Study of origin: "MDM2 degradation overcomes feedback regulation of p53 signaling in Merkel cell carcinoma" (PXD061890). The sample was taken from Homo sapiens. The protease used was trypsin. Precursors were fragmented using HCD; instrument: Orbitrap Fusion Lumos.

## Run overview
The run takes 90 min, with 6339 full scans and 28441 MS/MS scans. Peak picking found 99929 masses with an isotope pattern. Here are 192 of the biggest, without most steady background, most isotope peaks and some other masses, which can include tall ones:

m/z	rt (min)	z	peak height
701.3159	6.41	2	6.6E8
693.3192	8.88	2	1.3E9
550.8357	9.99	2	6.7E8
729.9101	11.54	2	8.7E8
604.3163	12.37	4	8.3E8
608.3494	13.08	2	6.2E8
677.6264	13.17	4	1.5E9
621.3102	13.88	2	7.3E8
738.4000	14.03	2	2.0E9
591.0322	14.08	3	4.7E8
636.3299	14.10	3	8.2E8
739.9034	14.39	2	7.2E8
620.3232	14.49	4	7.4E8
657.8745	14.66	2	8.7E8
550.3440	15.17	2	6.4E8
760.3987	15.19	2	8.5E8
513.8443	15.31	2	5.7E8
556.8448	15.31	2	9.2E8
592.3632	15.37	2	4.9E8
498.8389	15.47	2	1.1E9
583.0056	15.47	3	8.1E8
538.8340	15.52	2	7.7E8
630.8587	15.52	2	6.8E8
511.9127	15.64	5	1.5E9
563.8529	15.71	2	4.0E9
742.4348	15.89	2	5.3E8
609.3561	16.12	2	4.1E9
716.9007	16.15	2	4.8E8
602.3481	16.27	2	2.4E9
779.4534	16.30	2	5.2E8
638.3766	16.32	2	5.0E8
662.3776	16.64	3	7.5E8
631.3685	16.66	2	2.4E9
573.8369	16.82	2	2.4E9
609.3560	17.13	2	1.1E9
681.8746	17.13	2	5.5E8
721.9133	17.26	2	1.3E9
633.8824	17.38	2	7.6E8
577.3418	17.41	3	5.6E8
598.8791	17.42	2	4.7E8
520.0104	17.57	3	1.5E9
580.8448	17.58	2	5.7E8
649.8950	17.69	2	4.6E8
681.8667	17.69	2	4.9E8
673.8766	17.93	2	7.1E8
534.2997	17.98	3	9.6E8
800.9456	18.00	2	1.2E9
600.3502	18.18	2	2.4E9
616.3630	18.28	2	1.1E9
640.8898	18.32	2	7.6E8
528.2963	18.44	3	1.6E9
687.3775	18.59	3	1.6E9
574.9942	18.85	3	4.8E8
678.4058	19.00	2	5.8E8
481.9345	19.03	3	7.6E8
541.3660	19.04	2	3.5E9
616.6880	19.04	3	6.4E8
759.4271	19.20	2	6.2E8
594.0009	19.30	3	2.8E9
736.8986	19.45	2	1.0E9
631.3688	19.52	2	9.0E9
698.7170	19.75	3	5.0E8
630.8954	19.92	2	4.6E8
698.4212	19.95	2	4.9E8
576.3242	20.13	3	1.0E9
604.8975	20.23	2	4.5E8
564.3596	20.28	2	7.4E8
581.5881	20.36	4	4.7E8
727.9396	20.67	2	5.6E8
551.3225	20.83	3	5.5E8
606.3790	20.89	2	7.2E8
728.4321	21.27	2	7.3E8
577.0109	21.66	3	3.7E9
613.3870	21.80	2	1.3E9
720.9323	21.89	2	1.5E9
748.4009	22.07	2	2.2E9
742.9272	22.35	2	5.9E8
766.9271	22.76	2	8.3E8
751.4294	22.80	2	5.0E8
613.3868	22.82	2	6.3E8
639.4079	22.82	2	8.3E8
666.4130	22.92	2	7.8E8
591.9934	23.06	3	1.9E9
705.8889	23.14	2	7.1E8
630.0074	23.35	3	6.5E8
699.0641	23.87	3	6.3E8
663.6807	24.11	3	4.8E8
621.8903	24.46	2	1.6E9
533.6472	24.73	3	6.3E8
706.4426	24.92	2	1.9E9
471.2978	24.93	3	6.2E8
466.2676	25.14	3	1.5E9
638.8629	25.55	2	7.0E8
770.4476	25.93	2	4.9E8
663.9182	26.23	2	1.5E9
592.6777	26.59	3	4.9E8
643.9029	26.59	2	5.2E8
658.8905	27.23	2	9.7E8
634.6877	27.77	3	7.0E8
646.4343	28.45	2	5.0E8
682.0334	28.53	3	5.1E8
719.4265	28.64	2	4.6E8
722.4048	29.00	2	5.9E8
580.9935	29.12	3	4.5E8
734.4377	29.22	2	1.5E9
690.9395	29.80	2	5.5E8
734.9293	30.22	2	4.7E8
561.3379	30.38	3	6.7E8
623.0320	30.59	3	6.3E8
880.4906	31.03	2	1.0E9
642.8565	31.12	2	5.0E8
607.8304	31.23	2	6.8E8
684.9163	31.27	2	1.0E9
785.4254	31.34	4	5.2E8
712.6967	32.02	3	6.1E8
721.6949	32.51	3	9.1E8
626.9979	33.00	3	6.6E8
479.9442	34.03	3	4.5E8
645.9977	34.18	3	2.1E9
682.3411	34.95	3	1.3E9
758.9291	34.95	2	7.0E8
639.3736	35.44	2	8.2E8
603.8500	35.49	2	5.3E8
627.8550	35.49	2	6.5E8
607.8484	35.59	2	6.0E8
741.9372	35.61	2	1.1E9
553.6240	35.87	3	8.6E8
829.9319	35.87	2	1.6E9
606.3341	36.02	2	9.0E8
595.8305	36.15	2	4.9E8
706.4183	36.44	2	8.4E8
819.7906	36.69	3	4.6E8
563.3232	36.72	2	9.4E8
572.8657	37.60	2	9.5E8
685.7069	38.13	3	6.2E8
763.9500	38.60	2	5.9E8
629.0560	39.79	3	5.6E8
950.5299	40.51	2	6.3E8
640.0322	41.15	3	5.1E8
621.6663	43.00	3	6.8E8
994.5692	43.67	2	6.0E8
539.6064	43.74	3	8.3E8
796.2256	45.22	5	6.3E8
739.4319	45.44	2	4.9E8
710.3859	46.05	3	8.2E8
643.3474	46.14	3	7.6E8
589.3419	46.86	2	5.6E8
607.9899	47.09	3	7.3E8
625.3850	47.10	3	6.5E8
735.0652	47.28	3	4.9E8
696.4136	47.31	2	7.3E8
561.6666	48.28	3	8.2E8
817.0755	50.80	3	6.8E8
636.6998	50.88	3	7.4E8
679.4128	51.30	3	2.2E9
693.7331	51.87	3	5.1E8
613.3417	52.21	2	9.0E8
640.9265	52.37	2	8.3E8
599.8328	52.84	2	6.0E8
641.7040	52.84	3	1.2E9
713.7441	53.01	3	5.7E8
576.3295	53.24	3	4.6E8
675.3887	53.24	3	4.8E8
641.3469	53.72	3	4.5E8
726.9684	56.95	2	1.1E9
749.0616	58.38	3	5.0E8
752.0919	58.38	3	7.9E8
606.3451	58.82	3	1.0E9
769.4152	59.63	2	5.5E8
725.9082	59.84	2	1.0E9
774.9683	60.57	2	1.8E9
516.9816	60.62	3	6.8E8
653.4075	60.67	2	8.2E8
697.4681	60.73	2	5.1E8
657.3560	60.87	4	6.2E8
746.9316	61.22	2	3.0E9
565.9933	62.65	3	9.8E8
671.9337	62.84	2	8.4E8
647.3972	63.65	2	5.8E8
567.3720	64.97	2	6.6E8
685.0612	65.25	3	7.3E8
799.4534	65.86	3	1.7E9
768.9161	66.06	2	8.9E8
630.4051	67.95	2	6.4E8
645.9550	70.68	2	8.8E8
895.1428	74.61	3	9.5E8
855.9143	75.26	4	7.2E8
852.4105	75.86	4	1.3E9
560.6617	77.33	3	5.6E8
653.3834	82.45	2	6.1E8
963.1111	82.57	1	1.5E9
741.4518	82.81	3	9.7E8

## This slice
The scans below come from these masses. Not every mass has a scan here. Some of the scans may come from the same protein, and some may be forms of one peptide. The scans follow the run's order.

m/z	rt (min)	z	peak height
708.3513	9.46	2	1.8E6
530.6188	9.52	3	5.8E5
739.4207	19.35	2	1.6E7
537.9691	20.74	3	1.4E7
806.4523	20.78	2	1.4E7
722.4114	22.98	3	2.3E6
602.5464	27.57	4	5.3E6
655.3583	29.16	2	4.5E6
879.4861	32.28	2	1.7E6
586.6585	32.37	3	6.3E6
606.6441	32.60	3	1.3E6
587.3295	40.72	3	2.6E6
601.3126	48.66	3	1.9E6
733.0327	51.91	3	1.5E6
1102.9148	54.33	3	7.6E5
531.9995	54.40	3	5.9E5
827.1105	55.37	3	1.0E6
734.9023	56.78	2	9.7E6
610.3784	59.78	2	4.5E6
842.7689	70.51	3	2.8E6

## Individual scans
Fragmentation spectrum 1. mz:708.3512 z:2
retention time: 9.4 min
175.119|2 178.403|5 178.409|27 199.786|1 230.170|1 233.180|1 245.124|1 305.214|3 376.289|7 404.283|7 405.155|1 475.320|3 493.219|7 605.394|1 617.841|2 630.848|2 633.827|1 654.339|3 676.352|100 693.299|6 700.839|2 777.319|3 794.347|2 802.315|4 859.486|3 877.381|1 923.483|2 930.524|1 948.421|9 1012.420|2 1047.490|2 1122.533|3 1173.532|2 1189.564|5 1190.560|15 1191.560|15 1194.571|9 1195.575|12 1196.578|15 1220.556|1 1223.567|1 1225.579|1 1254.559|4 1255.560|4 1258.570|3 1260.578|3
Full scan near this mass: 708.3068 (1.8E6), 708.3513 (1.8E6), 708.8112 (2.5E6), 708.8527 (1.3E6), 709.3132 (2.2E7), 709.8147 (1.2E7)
Proposed peptides:
#1 [TMTpro]-VAM[Oxidation]TAEAC[Carbamidomethyl]SR: probable
What each peak is: 175.12 is y1; 245.12 is y2-NH3; 305.21 is tag ion; 376.29 is a1; 404.28 is b1; 405.16 is y3-NH3; 475.32 is b2; 493.22 is y4; 676.35 is prec-CH4SO++; 693.30 is y6; 777.32 is y7-NH3; 794.35 is y7; 859.49 is b6-CH4SO; 877.38 is y8-CH4SO; 923.48 is b6; 930.52 is b7-CH4SO; 948.42 is y9-CH4SO; 1012.42 is y9; 1223.57 is b9-H2O

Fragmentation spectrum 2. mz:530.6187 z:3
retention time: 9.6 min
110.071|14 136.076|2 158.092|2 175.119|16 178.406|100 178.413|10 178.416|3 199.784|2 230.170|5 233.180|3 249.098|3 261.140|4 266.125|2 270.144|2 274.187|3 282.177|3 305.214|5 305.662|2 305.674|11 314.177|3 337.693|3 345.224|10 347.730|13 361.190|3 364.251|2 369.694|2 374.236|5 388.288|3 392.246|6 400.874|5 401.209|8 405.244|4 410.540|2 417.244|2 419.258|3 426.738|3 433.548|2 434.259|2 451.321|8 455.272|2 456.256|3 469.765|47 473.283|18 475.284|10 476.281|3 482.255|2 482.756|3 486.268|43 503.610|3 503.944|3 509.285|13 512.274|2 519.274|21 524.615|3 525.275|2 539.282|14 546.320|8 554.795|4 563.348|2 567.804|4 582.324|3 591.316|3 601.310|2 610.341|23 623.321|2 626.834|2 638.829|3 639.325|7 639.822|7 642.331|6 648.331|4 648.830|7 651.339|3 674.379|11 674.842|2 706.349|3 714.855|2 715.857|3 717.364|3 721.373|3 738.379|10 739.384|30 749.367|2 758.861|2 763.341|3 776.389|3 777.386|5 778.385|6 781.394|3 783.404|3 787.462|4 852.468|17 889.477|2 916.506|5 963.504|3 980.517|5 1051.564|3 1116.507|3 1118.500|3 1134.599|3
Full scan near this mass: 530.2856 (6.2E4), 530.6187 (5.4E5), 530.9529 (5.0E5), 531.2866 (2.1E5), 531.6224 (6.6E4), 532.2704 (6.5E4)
Proposed peptides:
#1 [TMTpro]-SM[Oxidation]AQLEHQAVR: secure
What each peak is: 110.07 is immonium H; 158.09 is y1-NH3; 175.12 is y1; 274.19 is y2; 305.21 is tag ion; 305.67 is y5++; 345.22 is y3; 361.19 is y6-H2O++; 364.25 is a1; 392.25 is b1; 426.74 is y7++; 455.27 is y4-H2O; 456.26 is y4-NH3; 473.28 is y4; 475.28 is b2-CH4SO; 482.26 is y8-NH3++; 509.29 is prec-CH4SO+++; 524.62 is prec-H2O+++; 539.28 is b2; 546.32 is b3-CH4SO; 582.32 is a3; 610.34 is y5; 623.32 is b8++; 674.38 is b4-CH4SO; 721.37 is y6-H2O; 738.38 is b4; 739.38 is y6; 787.46 is b5-CH4SO; 852.47 is y7; 916.51 is b6-CH4SO; 963.50 is y8-NH3; 1051.56 is y9; 1134.60 is y10-CH4SO

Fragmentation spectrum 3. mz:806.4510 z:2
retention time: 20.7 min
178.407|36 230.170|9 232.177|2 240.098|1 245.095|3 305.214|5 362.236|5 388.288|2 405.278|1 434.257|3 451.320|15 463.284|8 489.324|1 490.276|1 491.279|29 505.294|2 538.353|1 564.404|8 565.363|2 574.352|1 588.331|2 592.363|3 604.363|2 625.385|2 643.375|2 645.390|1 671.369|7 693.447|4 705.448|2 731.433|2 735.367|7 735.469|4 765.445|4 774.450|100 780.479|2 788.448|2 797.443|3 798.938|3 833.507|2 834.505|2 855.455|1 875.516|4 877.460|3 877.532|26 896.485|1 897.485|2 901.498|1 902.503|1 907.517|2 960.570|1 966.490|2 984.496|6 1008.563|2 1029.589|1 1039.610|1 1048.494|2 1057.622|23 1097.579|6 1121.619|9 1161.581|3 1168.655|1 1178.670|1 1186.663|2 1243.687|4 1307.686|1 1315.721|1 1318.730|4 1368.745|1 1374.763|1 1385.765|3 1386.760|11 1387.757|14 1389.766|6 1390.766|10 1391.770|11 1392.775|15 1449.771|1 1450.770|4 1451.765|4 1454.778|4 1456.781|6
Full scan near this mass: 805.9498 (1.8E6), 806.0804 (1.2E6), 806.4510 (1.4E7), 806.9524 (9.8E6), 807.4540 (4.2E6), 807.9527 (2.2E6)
Proposed peptides:
#1 [TMTpro]-GEPM[Oxidation]PSELK[TMTpro]: secure
What each peak is: 305.21 is tag ion; 362.24 is b1; 451.32 is y1; 463.28 is a2; 491.28 is b2; 564.40 is y2; 588.33 is b3; 671.37 is b4-CH4SO; 693.45 is y3; 735.37 is b4; 774.45 is prec-CH4SO++; 780.48 is y4; 797.44 is prec-H2O++; 855.46 is b6-CH4SO; 877.53 is y5; 960.57 is y6-CH4SO; 984.50 is b7-CH4SO; 1048.49 is b7; 1057.62 is y7-CH4SO; 1097.58 is b8-CH4SO; 1121.62 is y7; 1161.58 is b8; 1186.66 is y8-CH4SO

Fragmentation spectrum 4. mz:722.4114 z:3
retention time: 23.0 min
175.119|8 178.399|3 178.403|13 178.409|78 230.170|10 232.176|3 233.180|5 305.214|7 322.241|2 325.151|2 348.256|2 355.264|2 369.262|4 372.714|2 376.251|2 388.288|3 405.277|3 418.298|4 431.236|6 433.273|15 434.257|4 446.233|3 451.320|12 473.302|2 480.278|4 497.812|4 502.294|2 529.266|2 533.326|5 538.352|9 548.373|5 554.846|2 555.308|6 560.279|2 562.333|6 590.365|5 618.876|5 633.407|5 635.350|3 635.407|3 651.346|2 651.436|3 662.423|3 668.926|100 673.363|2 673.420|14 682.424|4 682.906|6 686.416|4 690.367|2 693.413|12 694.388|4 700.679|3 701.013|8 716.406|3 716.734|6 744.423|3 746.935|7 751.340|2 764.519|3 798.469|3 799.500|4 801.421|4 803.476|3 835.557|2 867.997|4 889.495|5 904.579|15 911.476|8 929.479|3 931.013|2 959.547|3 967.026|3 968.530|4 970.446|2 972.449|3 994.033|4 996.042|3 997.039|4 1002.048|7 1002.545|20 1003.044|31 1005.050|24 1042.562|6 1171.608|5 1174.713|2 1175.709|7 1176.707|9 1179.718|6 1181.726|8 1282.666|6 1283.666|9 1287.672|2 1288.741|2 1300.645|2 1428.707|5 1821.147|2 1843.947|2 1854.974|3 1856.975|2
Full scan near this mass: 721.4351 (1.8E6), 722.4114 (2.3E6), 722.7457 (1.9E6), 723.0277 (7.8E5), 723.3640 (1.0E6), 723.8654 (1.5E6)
Proposed peptides:
#1 [TMTpro]-K[TMTpro]QEELQQLEQQR: probable
What each peak is: 175.12 is y1; 305.21 is tag ion; 369.26 is b1++; 431.24 is y3; 497.81 is b3++; 560.28 is y4; 562.33 is b4++; 618.88 is b5++; 673.36 is y5; 682.91 is b6++; 716.41 is prec-H2O+++; 716.73 is prec-NH3+++; 746.94 is b7++; 801.42 is y6; 803.48 is b8++; 868.00 is b9++; 911.48 is y7-H2O; 929.48 is y7; 1042.56 is y8; 1171.61 is y9; 1300.65 is y10; 1428.71 is y11

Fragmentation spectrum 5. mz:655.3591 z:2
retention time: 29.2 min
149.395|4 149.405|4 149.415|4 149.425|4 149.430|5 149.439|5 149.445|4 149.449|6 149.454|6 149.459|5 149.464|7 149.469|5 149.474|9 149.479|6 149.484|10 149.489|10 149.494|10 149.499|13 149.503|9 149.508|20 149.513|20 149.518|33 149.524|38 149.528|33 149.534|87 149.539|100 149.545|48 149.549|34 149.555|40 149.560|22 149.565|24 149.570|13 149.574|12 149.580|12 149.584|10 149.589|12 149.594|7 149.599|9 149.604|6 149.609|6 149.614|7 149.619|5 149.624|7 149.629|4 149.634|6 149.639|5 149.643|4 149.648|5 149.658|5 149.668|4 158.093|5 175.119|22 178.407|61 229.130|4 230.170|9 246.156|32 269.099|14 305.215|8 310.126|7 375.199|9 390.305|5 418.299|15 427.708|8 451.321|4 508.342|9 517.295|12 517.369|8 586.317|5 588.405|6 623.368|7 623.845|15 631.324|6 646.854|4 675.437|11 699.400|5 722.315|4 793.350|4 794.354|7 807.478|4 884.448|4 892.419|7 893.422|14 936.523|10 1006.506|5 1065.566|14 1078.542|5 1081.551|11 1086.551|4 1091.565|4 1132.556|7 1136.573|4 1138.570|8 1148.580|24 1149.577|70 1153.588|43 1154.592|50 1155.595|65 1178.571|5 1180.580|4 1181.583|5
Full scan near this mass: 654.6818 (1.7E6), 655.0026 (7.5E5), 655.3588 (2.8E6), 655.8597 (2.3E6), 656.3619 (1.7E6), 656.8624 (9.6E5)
Proposed peptides:
#1 [TMTpro]-LVASMEEAR: probable
What each peak is: 158.09 is y1-NH3; 175.12 is y1; 229.13 is y2-NH3; 246.16 is y2; 305.22 is tag ion; 375.20 is y3; 390.31 is a1; 418.30 is b1; 517.37 is b2; 588.41 is b3; 675.44 is b4; 722.32 is y6; 793.35 is y7; 892.42 is y8

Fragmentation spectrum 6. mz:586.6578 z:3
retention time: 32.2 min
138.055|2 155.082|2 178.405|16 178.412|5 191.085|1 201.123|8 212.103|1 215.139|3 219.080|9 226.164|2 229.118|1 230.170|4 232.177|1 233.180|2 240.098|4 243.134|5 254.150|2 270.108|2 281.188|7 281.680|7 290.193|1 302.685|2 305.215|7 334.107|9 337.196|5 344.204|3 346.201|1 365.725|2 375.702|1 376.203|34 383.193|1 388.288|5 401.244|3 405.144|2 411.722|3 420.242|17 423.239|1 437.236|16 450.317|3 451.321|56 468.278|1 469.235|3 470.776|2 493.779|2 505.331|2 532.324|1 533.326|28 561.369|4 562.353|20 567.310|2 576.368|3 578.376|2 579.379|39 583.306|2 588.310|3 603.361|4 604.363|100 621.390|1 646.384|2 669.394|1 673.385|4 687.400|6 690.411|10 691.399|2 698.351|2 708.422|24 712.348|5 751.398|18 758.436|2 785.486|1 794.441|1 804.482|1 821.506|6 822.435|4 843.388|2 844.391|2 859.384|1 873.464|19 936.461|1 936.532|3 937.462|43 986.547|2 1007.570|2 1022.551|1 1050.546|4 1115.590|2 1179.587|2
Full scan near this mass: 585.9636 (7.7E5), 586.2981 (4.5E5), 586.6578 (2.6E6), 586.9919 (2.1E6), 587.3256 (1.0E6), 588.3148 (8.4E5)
Proposed peptides:
#1 [TMTpro]-DLAM[Oxidation]ADLEQK[TMTpro]: secure
What each peak is: 191.09 is internal-AM[Oxidation]-CO; 201.12 is internal-DL-CO; 215.14 is internal-LE-CO; 219.08 is internal-AM[Oxidation]; 226.16 is y1++; 229.12 is internal-DL; 243.13 is internal-LE; 281.68 is y2-NH3++; 290.19 is y2++; 305.22 is tag ion; 334.11 is internal-M[Oxidation]AD; 346.20 is y3-NH3++; 405.14 is internal-AM[Oxidation]AD; 420.24 is b1; 451.32 is y1; 505.33 is a2; 533.33 is b2; 561.37 is y2-H2O; 562.35 is y2-NH3; 576.37 is a3; 579.38 is y2; 604.36 is b3; 687.40 is b4-CH4SO; 690.41 is y3-H2O; 691.40 is y3-NH3; 708.42 is y3; 751.40 is b4; 758.44 is b5-CH4SO; 794.44 is a5; 804.48 is y4-NH3; 821.51 is y4; 822.44 is b5; 873.46 is b6-CH4SO; 936.53 is y5; 937.46 is b6; 986.55 is b7-CH4SO; 1007.57 is y6; 1022.55 is a7; 1050.55 is b7; 1115.59 is b8-CH4SO; 1179.59 is b8

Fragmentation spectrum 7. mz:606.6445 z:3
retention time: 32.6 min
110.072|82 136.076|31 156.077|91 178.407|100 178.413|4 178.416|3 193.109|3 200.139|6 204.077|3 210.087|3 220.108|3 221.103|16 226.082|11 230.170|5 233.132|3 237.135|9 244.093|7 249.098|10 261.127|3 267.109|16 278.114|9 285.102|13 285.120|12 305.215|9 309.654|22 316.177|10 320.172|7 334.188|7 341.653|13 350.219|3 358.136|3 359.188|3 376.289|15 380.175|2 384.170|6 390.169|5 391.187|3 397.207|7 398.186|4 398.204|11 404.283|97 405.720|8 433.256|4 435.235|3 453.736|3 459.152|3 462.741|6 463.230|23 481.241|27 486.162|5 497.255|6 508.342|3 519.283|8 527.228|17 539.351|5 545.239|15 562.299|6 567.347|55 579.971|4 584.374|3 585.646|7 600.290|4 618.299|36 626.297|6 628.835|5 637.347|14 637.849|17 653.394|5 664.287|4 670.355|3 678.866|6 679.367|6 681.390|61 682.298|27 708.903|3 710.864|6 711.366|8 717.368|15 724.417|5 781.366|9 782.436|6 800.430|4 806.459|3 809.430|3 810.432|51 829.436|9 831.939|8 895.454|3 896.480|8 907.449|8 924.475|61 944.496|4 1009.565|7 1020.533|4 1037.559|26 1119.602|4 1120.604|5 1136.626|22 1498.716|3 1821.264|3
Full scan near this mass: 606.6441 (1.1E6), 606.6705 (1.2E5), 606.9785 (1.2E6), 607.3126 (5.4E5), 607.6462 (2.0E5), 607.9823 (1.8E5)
Proposed peptides:
#1 [TMTpro]-VYNENLVHM[Oxidation]IEH: secure
What each peak is: 110.07 is immonium H; 136.08 is immonium Y; 156.08 is y1; 226.08 is internal-NE-H2O; 233.13 is internal-M[Oxidation]I-CO; 237.14 is internal-VH; 244.09 is internal-NE; 261.13 is internal-M[Oxidation]I; 267.11 is y2-H2O; 278.11 is internal-YN; 285.10 is internal-HM[Oxidation]; 285.12 is y2; 305.22 is tag ion; 309.65 is y5-CH4SO++; 341.65 is y5++; 350.22 is internal-LVH; 358.14 is internal-NEN; 359.19 is y6-CH4SO++; 376.29 is a1; 384.17 is internal-VHM[Oxidation]; 390.17 is internal-M[Oxidation]IE; 391.19 is y6++; 398.19 is internal-HM[Oxidation]I; 398.20 is y3; 404.28 is b1; 481.24 is y4-CH4SO; 497.26 is internal-LVHM[Oxidation]; 527.23 is y4-H2O; 539.35 is a2; 545.24 is y4; 567.35 is b2; 618.30 is y5-CH4SO; 626.30 is y10++; 628.84 is b8-NH3++; 637.35 is b8++; 637.85 is b8++ M+1; 653.39 is a3; 664.29 is y5-H2O; 681.39 is b3; 682.30 is y5; 710.86 is b9++; 711.37 is b9++ M+1; 717.37 is y6-CH4SO; 781.37 is y6; 782.44 is a4; 810.43 is b4; 896.48 is a5; 907.45 is b5-NH3; 924.48 is b5; 944.50 is y8-CH4SO; 1009.57 is a6; 1020.53 is b6-NH3; 1037.56 is b6; 1119.60 is b7-NH3; 1120.60 is b7-NH3 M+1; 1136.63 is b7

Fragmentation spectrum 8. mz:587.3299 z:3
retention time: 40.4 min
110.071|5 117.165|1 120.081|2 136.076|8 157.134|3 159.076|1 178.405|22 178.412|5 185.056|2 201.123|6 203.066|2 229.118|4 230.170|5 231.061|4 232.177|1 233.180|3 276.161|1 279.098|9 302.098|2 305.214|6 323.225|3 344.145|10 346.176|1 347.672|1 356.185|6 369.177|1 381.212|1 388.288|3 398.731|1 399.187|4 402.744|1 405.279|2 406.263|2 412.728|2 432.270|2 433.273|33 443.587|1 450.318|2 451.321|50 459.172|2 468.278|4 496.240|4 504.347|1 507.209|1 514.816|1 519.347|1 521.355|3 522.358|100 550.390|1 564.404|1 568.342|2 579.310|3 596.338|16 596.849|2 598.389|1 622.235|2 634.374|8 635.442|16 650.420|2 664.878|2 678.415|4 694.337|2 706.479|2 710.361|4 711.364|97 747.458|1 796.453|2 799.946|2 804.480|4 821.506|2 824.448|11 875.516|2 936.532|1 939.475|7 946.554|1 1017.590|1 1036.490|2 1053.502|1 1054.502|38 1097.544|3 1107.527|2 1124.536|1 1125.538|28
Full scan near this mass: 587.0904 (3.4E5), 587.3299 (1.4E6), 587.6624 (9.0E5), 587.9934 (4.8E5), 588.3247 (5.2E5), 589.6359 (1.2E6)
Proposed peptides:
#1 [TMTpro]-QYDIDDAIAK[TMTpro]: secure
What each peak is: 136.08 is immonium Y; 201.12 is internal-DI-CO; 203.07 is internal-DD-CO; 229.12 is internal-DI; 231.06 is internal-DD; 279.10 is internal-YD; 302.10 is internal-DDA; 305.21 is tag ion; 344.15 is internal-DID; 402.74 is y5-NH3++; 405.28 is a1; 433.27 is b1; 451.32 is y1; 459.17 is internal-DIDD; 504.35 is y2-H2O; 507.21 is internal-YDID; 522.36 is y2; 568.34 is a2; 579.31 is b2-NH3; 596.34 is b2; 635.44 is y3; 694.34 is b3-NH3; 706.48 is y4; 711.36 is b3; 796.45 is a4; 804.48 is y5-NH3; 821.51 is y5; 824.45 is b4; 936.53 is y6; 939.48 is b5; 1036.49 is b6-H2O; 1054.50 is b6; 1097.54 is a7; 1107.53 is b7-H2O; 1125.54 is b7

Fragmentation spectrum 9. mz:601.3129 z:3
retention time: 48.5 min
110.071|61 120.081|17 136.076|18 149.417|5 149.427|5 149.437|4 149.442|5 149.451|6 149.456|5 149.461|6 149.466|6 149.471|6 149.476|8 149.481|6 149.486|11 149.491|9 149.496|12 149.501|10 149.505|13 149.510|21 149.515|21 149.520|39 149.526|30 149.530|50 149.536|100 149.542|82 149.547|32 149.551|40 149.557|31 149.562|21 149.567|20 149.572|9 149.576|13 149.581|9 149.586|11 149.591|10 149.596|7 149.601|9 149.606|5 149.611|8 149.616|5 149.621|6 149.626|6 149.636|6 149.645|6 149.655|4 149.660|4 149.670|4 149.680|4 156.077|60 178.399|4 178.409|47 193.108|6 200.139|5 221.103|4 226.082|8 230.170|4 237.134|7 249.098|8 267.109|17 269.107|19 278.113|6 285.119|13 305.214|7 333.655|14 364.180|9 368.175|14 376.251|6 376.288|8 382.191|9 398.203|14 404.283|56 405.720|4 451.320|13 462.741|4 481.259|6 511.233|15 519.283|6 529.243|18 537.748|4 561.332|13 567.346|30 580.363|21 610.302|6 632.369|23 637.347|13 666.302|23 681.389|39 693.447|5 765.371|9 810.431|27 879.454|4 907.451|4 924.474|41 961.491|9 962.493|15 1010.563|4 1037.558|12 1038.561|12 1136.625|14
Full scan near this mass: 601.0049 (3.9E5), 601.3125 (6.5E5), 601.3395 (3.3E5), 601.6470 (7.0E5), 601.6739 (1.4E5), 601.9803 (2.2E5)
Against scan 7, this peptide measures about 15.99 Da lighter. Shared peaks include scan 7's b4, b5, b6, b7, b8++, y1, y2 and y3. Moved by the same mass, divided by the ion's charge: scan 7's y4 to 529.24, y5 to 666.30, y5++ to 333.66, y6 to 765.37.
Proposed peptides:
#1 [TMTpro]-VYNENLVHMIEH: secure
What each peak is: 110.07 is immonium H; 136.08 is immonium Y; 156.08 is y1; 267.11 is y2-H2O; 285.12 is y2; 305.21 is tag ion; 333.66 is y5++; 368.18 is internal-VHM; 376.29 is a1; 382.19 is internal-HMI; 398.20 is y3; 404.28 is b1; 481.26 is internal-LVHM; 511.23 is y4-H2O; 529.24 is y4; 567.35 is b2; 637.35 is b8++; 666.30 is y5; 681.39 is b3; 765.37 is y6; 810.43 is b4; 907.45 is b5-NH3; 924.47 is b5; 1037.56 is b6; 1038.56 is b6 M+1; 1136.63 is b7

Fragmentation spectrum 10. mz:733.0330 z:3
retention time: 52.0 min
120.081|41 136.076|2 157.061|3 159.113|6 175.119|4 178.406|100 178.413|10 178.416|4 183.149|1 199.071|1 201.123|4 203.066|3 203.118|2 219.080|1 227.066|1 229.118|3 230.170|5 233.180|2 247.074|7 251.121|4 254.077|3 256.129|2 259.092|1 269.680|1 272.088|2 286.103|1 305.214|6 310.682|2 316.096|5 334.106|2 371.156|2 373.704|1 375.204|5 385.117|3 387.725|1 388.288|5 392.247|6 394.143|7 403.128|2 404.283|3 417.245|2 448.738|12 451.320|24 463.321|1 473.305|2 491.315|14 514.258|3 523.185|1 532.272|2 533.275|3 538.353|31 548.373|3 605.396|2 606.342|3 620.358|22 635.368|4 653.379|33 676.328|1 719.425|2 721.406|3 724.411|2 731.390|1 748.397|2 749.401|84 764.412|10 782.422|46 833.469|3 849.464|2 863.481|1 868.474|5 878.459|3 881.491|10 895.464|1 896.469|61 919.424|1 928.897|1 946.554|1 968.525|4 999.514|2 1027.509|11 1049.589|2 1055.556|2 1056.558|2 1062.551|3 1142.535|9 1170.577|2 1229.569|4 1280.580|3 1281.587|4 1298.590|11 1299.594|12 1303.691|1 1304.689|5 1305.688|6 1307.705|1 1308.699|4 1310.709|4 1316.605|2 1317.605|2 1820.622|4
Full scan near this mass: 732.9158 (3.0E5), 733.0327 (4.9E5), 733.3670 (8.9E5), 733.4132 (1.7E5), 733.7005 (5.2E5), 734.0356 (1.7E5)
Proposed peptides:
#1 [TMTpro]-SVEEFMDSSVEDSK[TMTpro]: secure
What each peak is: 120.08 is immonium F; 201.12 is internal-VE-CO; 203.07 is internal-DS; 219.08 is internal-MD-CO; 229.12 is internal-VE; 247.07 is internal-MD; 259.09 is internal-EE; 269.68 is y2++; 305.21 is tag ion; 316.10 is internal-MDS-H2O; 334.11 is internal-MDS; 392.25 is b1; 394.14 is internal-FMD; 451.32 is y1; 463.32 is a2; 473.31 is b2-H2O; 491.32 is b2; 523.19 is internal-EFMD; 538.35 is y2; 620.36 is b3; 635.37 is y3-H2O; 653.38 is y3; 721.41 is a4; 731.39 is b4-H2O; 749.40 is b4; 764.41 is y4-H2O; 782.42 is y4; 863.48 is y5-H2O; 868.47 is a5; 878.46 is b5-H2O; 881.49 is y5; 896.47 is b5; 968.53 is y6; 999.51 is a6; 1027.51 is b6; 1055.56 is y7; 1056.56 is y7 M+1; 1142.54 is b7; 1170.58 is y8; 1229.57 is b8; 1298.59 is b9-H2O; 1299.59 is b9-H2O M+1; 1316.61 is b9; 1317.61 is b9 M+1

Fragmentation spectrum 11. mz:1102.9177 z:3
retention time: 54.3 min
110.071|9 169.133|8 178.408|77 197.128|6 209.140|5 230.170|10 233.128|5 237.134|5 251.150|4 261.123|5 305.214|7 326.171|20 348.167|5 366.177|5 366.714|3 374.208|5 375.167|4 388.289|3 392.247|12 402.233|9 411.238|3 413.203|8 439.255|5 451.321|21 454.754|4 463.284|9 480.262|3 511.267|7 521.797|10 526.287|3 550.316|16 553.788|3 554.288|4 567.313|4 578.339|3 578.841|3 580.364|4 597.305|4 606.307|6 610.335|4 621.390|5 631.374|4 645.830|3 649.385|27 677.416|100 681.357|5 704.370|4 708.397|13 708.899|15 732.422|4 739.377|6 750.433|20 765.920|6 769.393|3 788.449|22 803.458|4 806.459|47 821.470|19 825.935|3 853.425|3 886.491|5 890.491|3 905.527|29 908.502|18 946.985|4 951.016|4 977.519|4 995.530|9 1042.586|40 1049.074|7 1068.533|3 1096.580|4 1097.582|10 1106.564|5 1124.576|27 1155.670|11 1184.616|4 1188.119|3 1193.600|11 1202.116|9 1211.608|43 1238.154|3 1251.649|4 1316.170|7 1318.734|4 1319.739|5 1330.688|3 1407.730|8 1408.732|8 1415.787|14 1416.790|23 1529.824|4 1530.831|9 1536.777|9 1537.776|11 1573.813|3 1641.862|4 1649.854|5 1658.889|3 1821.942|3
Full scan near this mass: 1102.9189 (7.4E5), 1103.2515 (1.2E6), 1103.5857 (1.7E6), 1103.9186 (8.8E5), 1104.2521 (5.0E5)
Proposed peptides:
#1 [TMTpro]-SASVTASSESPVEIQNPYLHVEPEK[TMTpro]: secure
What each peak is: 110.07 is immonium H; 169.13 is internal-PV-CO; 197.13 is internal-PV; 209.14 is internal-HV-CO; 233.13 is internal-PY-CO; 237.13 is internal-HV; 251.15 is internal-LH; 261.12 is internal-PY; 305.21 is tag ion; 326.17 is internal-PVE; 348.17 is internal-HVE-H2O; 366.18 is internal-HVE; 374.21 is internal-PYL; 375.17 is internal-NPY; 392.25 is b1; 413.20 is internal-ESPV; 439.26 is internal-PVEI; 451.32 is y1; 463.28 is b2; 511.27 is internal-PYLH; 521.80 is y6++; 550.32 is b3; 567.31 is internal-PVEIQ; 578.34 is y7++; 578.84 is y7++ M+1; 580.36 is y2; 610.34 is internal-PYLHV; 621.39 is a4; 631.37 is b4-H2O; 649.39 is b4; 677.42 is y3; 681.36 is internal-PVEIQN; 708.40 is y9++; 708.90 is y9++ M+1; 732.42 is b5-H2O; 739.38 is internal-PYLHVE; 750.43 is b5; 788.45 is y4-H2O; 803.46 is b6-H2O; 806.46 is y4; 821.47 is b6; 890.49 is b7-H2O; 905.53 is y5; 908.50 is b7; 977.52 is b8-H2O; 995.53 is b8; 1042.59 is y6; 1096.58 is a9; 1106.56 is b9-H2O; 1124.58 is b9; 1155.67 is y7; 1193.60 is b10-H2O; 1211.61 is b10; 1318.73 is y8; 1319.74 is y8 M+1; 1407.73 is b12; 1408.73 is b12 M+1; 1415.79 is y9; 1416.79 is y9 M+1; 1529.82 is y10; 1536.78 is b13; 1537.78 is b13 M+1; 1649.85 is b14

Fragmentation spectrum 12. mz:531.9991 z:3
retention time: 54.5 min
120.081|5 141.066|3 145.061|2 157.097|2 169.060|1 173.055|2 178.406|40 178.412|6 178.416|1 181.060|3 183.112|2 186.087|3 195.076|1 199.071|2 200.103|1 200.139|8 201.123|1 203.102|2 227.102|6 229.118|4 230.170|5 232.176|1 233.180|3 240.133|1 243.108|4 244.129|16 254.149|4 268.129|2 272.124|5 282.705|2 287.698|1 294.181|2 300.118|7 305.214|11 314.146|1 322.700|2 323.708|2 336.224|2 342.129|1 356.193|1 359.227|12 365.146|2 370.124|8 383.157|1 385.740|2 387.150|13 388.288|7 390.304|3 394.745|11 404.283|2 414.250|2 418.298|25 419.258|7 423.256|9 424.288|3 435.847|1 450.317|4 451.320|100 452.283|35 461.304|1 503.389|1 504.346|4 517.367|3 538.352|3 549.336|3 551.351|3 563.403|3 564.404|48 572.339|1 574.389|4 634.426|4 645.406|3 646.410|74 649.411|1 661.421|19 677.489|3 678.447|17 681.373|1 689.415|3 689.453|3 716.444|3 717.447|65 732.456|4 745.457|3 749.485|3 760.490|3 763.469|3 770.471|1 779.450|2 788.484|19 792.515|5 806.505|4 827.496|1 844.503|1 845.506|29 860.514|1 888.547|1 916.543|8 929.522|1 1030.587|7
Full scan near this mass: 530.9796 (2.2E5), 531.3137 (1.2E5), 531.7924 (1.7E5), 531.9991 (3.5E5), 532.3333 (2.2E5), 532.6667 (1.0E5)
Proposed peptides:
#1 [TMTpro]-ILDAAGANLK[TMTpro]: secure
What each peak is: 186.09 is internal-AN; 200.10 is internal-AAG; 201.12 is internal-LD-CO; 229.12 is internal-LD; 243.11 is internal-GAN; 282.71 is y2++; 305.21 is tag ion; 314.15 is internal-AGAN; 356.19 is internal-GANL; 390.30 is a1; 418.30 is b1; 451.32 is y1; 503.39 is a2; 564.40 is y2; 646.41 is b3; 661.42 is y3-NH3; 678.45 is y3; 689.45 is a4; 717.45 is b4; 732.46 is y4-NH3; 749.49 is y4; 760.49 is a5; 770.47 is b5-H2O; 788.48 is b5; 806.51 is y5; 827.50 is b6-H2O; 845.51 is b6; 860.51 is y6-NH3; 888.55 is a7; 916.54 is b7; 1030.59 is b8

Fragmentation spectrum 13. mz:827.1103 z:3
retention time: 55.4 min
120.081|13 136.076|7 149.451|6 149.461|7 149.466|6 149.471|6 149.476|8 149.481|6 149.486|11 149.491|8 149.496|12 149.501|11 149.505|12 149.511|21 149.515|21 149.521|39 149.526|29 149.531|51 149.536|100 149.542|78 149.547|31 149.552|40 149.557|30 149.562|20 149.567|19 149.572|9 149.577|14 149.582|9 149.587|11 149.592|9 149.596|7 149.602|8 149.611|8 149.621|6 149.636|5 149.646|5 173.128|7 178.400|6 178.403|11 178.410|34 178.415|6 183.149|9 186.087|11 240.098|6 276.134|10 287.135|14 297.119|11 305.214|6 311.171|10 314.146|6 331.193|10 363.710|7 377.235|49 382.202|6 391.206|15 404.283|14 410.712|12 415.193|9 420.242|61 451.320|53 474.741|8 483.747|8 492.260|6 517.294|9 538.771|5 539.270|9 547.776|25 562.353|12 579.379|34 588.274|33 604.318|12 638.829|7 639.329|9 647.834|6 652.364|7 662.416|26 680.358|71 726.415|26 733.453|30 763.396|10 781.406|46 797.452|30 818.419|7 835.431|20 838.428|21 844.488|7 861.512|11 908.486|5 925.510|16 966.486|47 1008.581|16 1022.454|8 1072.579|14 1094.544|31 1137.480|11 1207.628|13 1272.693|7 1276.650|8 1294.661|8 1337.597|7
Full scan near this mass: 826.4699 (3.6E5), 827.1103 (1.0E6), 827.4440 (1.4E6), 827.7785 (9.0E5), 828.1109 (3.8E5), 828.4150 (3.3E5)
Proposed peptides:
#1 [TMTpro]-DPYTGQQISLFQAM[Oxidation]QK[TMTpro]: secure
What each peak is: 120.08 is immonium F; 136.08 is immonium Y; 287.14 is internal-TGQ; 305.21 is tag ion; 314.15 is internal-GQQ; 363.71 is y3++; 415.19 is internal-TGQQ; 420.24 is b1; 451.32 is y1; 517.29 is b2; 562.35 is y2-NH3; 579.38 is y2; 652.36 is a3; 662.42 is y3-CH4SO; 680.36 is b3; 726.42 is y3; 733.45 is y4-CH4SO; 763.40 is b4-H2O; 781.41 is b4; 797.45 is y4; 838.43 is b5; 861.51 is y5-CH4SO; 908.49 is y5-NH3; 925.51 is y5; 966.49 is b6; 1008.58 is y6-CH4SO; 1072.58 is y6; 1094.54 is b7; 1207.63 is b8; 1272.69 is y8; 1276.65 is b9-H2O; 1294.66 is b9

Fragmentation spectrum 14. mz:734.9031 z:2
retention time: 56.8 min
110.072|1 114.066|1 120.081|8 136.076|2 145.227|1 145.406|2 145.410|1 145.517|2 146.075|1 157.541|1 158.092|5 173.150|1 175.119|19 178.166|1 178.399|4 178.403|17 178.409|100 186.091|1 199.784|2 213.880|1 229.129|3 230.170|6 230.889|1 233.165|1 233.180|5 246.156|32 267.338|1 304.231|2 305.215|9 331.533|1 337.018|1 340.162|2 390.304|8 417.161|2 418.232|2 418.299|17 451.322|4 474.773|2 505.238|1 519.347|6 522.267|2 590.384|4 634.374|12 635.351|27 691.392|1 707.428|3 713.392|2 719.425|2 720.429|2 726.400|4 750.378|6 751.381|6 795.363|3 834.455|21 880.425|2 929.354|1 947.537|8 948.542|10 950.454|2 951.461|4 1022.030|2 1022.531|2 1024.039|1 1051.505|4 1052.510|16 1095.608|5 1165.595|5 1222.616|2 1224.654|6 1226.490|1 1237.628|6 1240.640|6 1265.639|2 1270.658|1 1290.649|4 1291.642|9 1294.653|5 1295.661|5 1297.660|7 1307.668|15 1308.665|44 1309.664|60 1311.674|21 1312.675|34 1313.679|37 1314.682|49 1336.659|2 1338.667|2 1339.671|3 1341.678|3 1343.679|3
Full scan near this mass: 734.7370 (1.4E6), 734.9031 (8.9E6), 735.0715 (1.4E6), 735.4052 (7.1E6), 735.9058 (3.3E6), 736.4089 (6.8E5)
Proposed peptides:
#1 [TMTpro]-LTAEDLFEAR: secure
What each peak is: 120.08 is immonium F; 158.09 is y1-NH3; 175.12 is y1; 229.13 is y2-NH3; 246.16 is y2; 305.22 is tag ion; 390.30 is a1; 417.16 is internal-TAED; 418.30 is b1; 505.24 is y4-NH3; 519.35 is b2; 522.27 is y4; 590.38 is b3; 635.35 is y5; 719.43 is b4; 750.38 is y6; 834.46 is b5; 947.54 is b6; 950.45 is y8; 1051.51 is y9

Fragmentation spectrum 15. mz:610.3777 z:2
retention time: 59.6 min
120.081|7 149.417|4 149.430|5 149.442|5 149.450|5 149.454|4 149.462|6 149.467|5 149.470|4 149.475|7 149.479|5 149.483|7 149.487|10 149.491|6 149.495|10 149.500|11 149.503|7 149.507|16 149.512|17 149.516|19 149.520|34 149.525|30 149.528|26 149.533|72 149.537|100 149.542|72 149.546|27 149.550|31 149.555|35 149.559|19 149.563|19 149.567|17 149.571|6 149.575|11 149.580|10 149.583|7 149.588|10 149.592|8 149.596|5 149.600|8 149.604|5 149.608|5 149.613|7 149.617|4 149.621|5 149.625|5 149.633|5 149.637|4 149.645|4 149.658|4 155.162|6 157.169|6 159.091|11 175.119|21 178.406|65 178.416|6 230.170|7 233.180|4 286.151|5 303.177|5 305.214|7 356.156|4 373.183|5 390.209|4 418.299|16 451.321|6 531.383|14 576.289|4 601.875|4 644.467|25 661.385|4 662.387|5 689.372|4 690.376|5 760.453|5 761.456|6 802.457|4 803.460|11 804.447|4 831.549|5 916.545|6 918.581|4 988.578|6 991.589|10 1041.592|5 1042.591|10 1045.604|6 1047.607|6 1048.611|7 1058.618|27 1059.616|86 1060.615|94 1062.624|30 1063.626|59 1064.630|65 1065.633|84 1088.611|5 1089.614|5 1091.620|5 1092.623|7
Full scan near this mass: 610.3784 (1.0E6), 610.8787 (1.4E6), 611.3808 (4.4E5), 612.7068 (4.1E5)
Proposed peptides:
#1 [TMTpro]-LLLWSQR: probable
What each peak is: 159.09 is immonium W; 175.12 is y1; 286.15 is y2-NH3; 303.18 is y2; 305.21 is tag ion; 373.18 is y3-NH3; 390.21 is y3; 418.30 is b1; 531.38 is b2; 576.29 is y4; 644.47 is b3; 689.37 is y5; 802.46 is y6

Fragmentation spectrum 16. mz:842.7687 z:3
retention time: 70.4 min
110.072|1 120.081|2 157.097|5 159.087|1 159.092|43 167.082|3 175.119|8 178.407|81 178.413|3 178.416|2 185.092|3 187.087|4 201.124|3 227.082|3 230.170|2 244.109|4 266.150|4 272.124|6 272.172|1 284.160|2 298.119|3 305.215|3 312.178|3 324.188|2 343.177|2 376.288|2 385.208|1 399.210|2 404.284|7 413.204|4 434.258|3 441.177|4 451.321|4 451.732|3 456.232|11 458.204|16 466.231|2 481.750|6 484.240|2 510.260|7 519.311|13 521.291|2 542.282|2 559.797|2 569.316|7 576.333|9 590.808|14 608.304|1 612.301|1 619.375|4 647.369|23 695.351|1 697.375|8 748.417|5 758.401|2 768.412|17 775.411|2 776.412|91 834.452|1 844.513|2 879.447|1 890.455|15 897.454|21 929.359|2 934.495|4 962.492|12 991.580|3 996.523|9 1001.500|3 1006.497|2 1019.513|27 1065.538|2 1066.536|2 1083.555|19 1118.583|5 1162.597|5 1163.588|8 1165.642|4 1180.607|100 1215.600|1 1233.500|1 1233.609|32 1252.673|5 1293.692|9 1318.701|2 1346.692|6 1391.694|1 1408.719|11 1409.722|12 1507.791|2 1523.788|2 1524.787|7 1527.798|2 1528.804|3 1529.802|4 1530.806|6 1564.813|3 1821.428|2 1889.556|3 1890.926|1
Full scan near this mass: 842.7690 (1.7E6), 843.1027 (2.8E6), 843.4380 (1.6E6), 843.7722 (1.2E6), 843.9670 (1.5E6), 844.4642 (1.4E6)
Proposed peptides:
#1 [TMTpro]-VDGAEWGVDLPSVEAQLGSHR: secure
What each peak is: 110.07 is immonium H; 157.10 is internal-GV; 159.09 is immonium W; 167.08 is internal-PS-H2O; 175.12 is y1; 185.09 is internal-PS; 244.11 is internal-WG; 266.15 is internal-PSV-H2O; 272.12 is internal-GVD; 284.16 is internal-PSV; 305.22 is tag ion; 312.18 is y2; 343.18 is internal-WGV; 376.29 is a1; 385.21 is internal-GVDL; 399.21 is y3; 404.28 is b1; 413.20 is internal-DLPS; 456.23 is y4; 458.20 is internal-WGVD; 484.24 is internal-PSVEA; 519.31 is b2; 542.28 is y10++; 569.32 is y5; 576.33 is b3; 590.81 is y11++; 612.30 is internal-PSVEAQ; 619.38 is a4; 647.37 is b4; 697.38 is y6; 748.42 is a5; 758.40 is b5-H2O; 768.41 is y7; 776.41 is b5; 879.45 is y8-H2O; 897.45 is y8; 934.50 is a6; 962.49 is b6; 996.52 is y9; 1001.50 is b7-H2O; 1019.51 is b7; 1065.54 is y10-H2O; 1066.54 is y10-NH3; 1083.56 is y10; 1118.58 is b8; 1162.60 is y11-H2O; 1163.59 is y11-NH3; 1180.61 is y11; 1215.60 is b9-H2O; 1233.61 is b9; 1293.69 is y12; 1318.70 is a10; 1346.69 is b10; 1391.69 is y13-NH3; 1408.72 is y13; 1409.72 is y13 M+1; 1507.79 is y14; 1564.81 is y15
Apparently also in the isolation window: [TMTpro]-ESPLLFPYYPR [z=2] - 272.17 is y2; 521.29 is b2; 695.35 is y5; 844.51 is b5; 991.58 is b6; 1165.64 is y9; 1252.67 is y10

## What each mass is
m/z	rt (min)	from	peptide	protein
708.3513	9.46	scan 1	[TMTpro]-VAM[Oxidation]TAEAC[Carbamidomethyl]SR	TRAF2
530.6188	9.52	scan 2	[TMTpro]-SM[Oxidation]AQLEHQAVR	BCAS2
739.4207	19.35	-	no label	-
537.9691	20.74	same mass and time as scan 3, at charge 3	[TMTpro]-GEPM[Oxidation]PSELK[TMTpro]	GRHPR
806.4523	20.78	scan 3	[TMTpro]-GEPM[Oxidation]PSELK[TMTpro]	GRHPR
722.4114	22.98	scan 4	[TMTpro]-K[TMTpro]QEELQQLEQQR	PLEC
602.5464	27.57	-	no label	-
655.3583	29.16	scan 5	[TMTpro]-LVASMEEAR	PLEC
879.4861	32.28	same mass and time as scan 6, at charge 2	[TMTpro]-DLAM[Oxidation]ADLEQK[TMTpro]	TRAF2
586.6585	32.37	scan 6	[TMTpro]-DLAM[Oxidation]ADLEQK[TMTpro]	TRAF2
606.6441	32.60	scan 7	[TMTpro]-VYNENLVHM[Oxidation]IEH	BCAS2
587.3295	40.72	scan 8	[TMTpro]-QYDIDDAIAK[TMTpro]	PLEC
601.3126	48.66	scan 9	[TMTpro]-VYNENLVHMIEH	BCAS2
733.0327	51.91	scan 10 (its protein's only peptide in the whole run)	[TMTpro]-SVEEFMDSSVEDSK[TMTpro]	GCFC2 (rests on one peptide)
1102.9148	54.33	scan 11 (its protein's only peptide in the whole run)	[TMTpro]-SASVTASSESPVEIQNPYLHVEPEK[TMTpro]	TP53BP2 (rests on one peptide)
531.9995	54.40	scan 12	[TMTpro]-ILDAAGANLK[TMTpro]	GRHPR
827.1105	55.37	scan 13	[TMTpro]-DPYTGQQISLFQAM[Oxidation]QK[TMTpro]	PLEC (or a close relative)
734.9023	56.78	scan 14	[TMTpro]-LTAEDLFEAR	PLEC
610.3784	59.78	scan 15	[TMTpro]-LLLWSQR	PLEC
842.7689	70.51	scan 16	[TMTpro]-VDGAEWGVDLPSVEAQLGSHR	PLEC

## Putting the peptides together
- Scans 1 and 6: 2 peptides of TNF receptor-associated factor 2 (TRAF2, Q12933). These scans cover residues 296-305 and 332-341 of its 501 residues.
- Scans 2, 7 and 9: 2 peptides of Pre-mRNA-splicing factor SPF27 (BCAS2, O75934). These scans cover residues 110-120 and 137-148 of its 225 residues.
- Scans 3 and 12: 2 peptides of Glyoxylate reductase/hydroxypyruvate reductase (GRHPR, Q9UBQ7). These scans cover residues 67-76 and 319-327 of its 328 residues.
- Scans 4, 5, 8, 13, 14, 15 and 16: 7 peptides of Plectin (PLEC, Q15149). These scans cover residues 301-307, 676-696, 2685-2693, 2706-2717, 2916-2931, 3784-3793 and 4339-4348 of its 4684 residues. 1 of the peptides could also come from a close relative.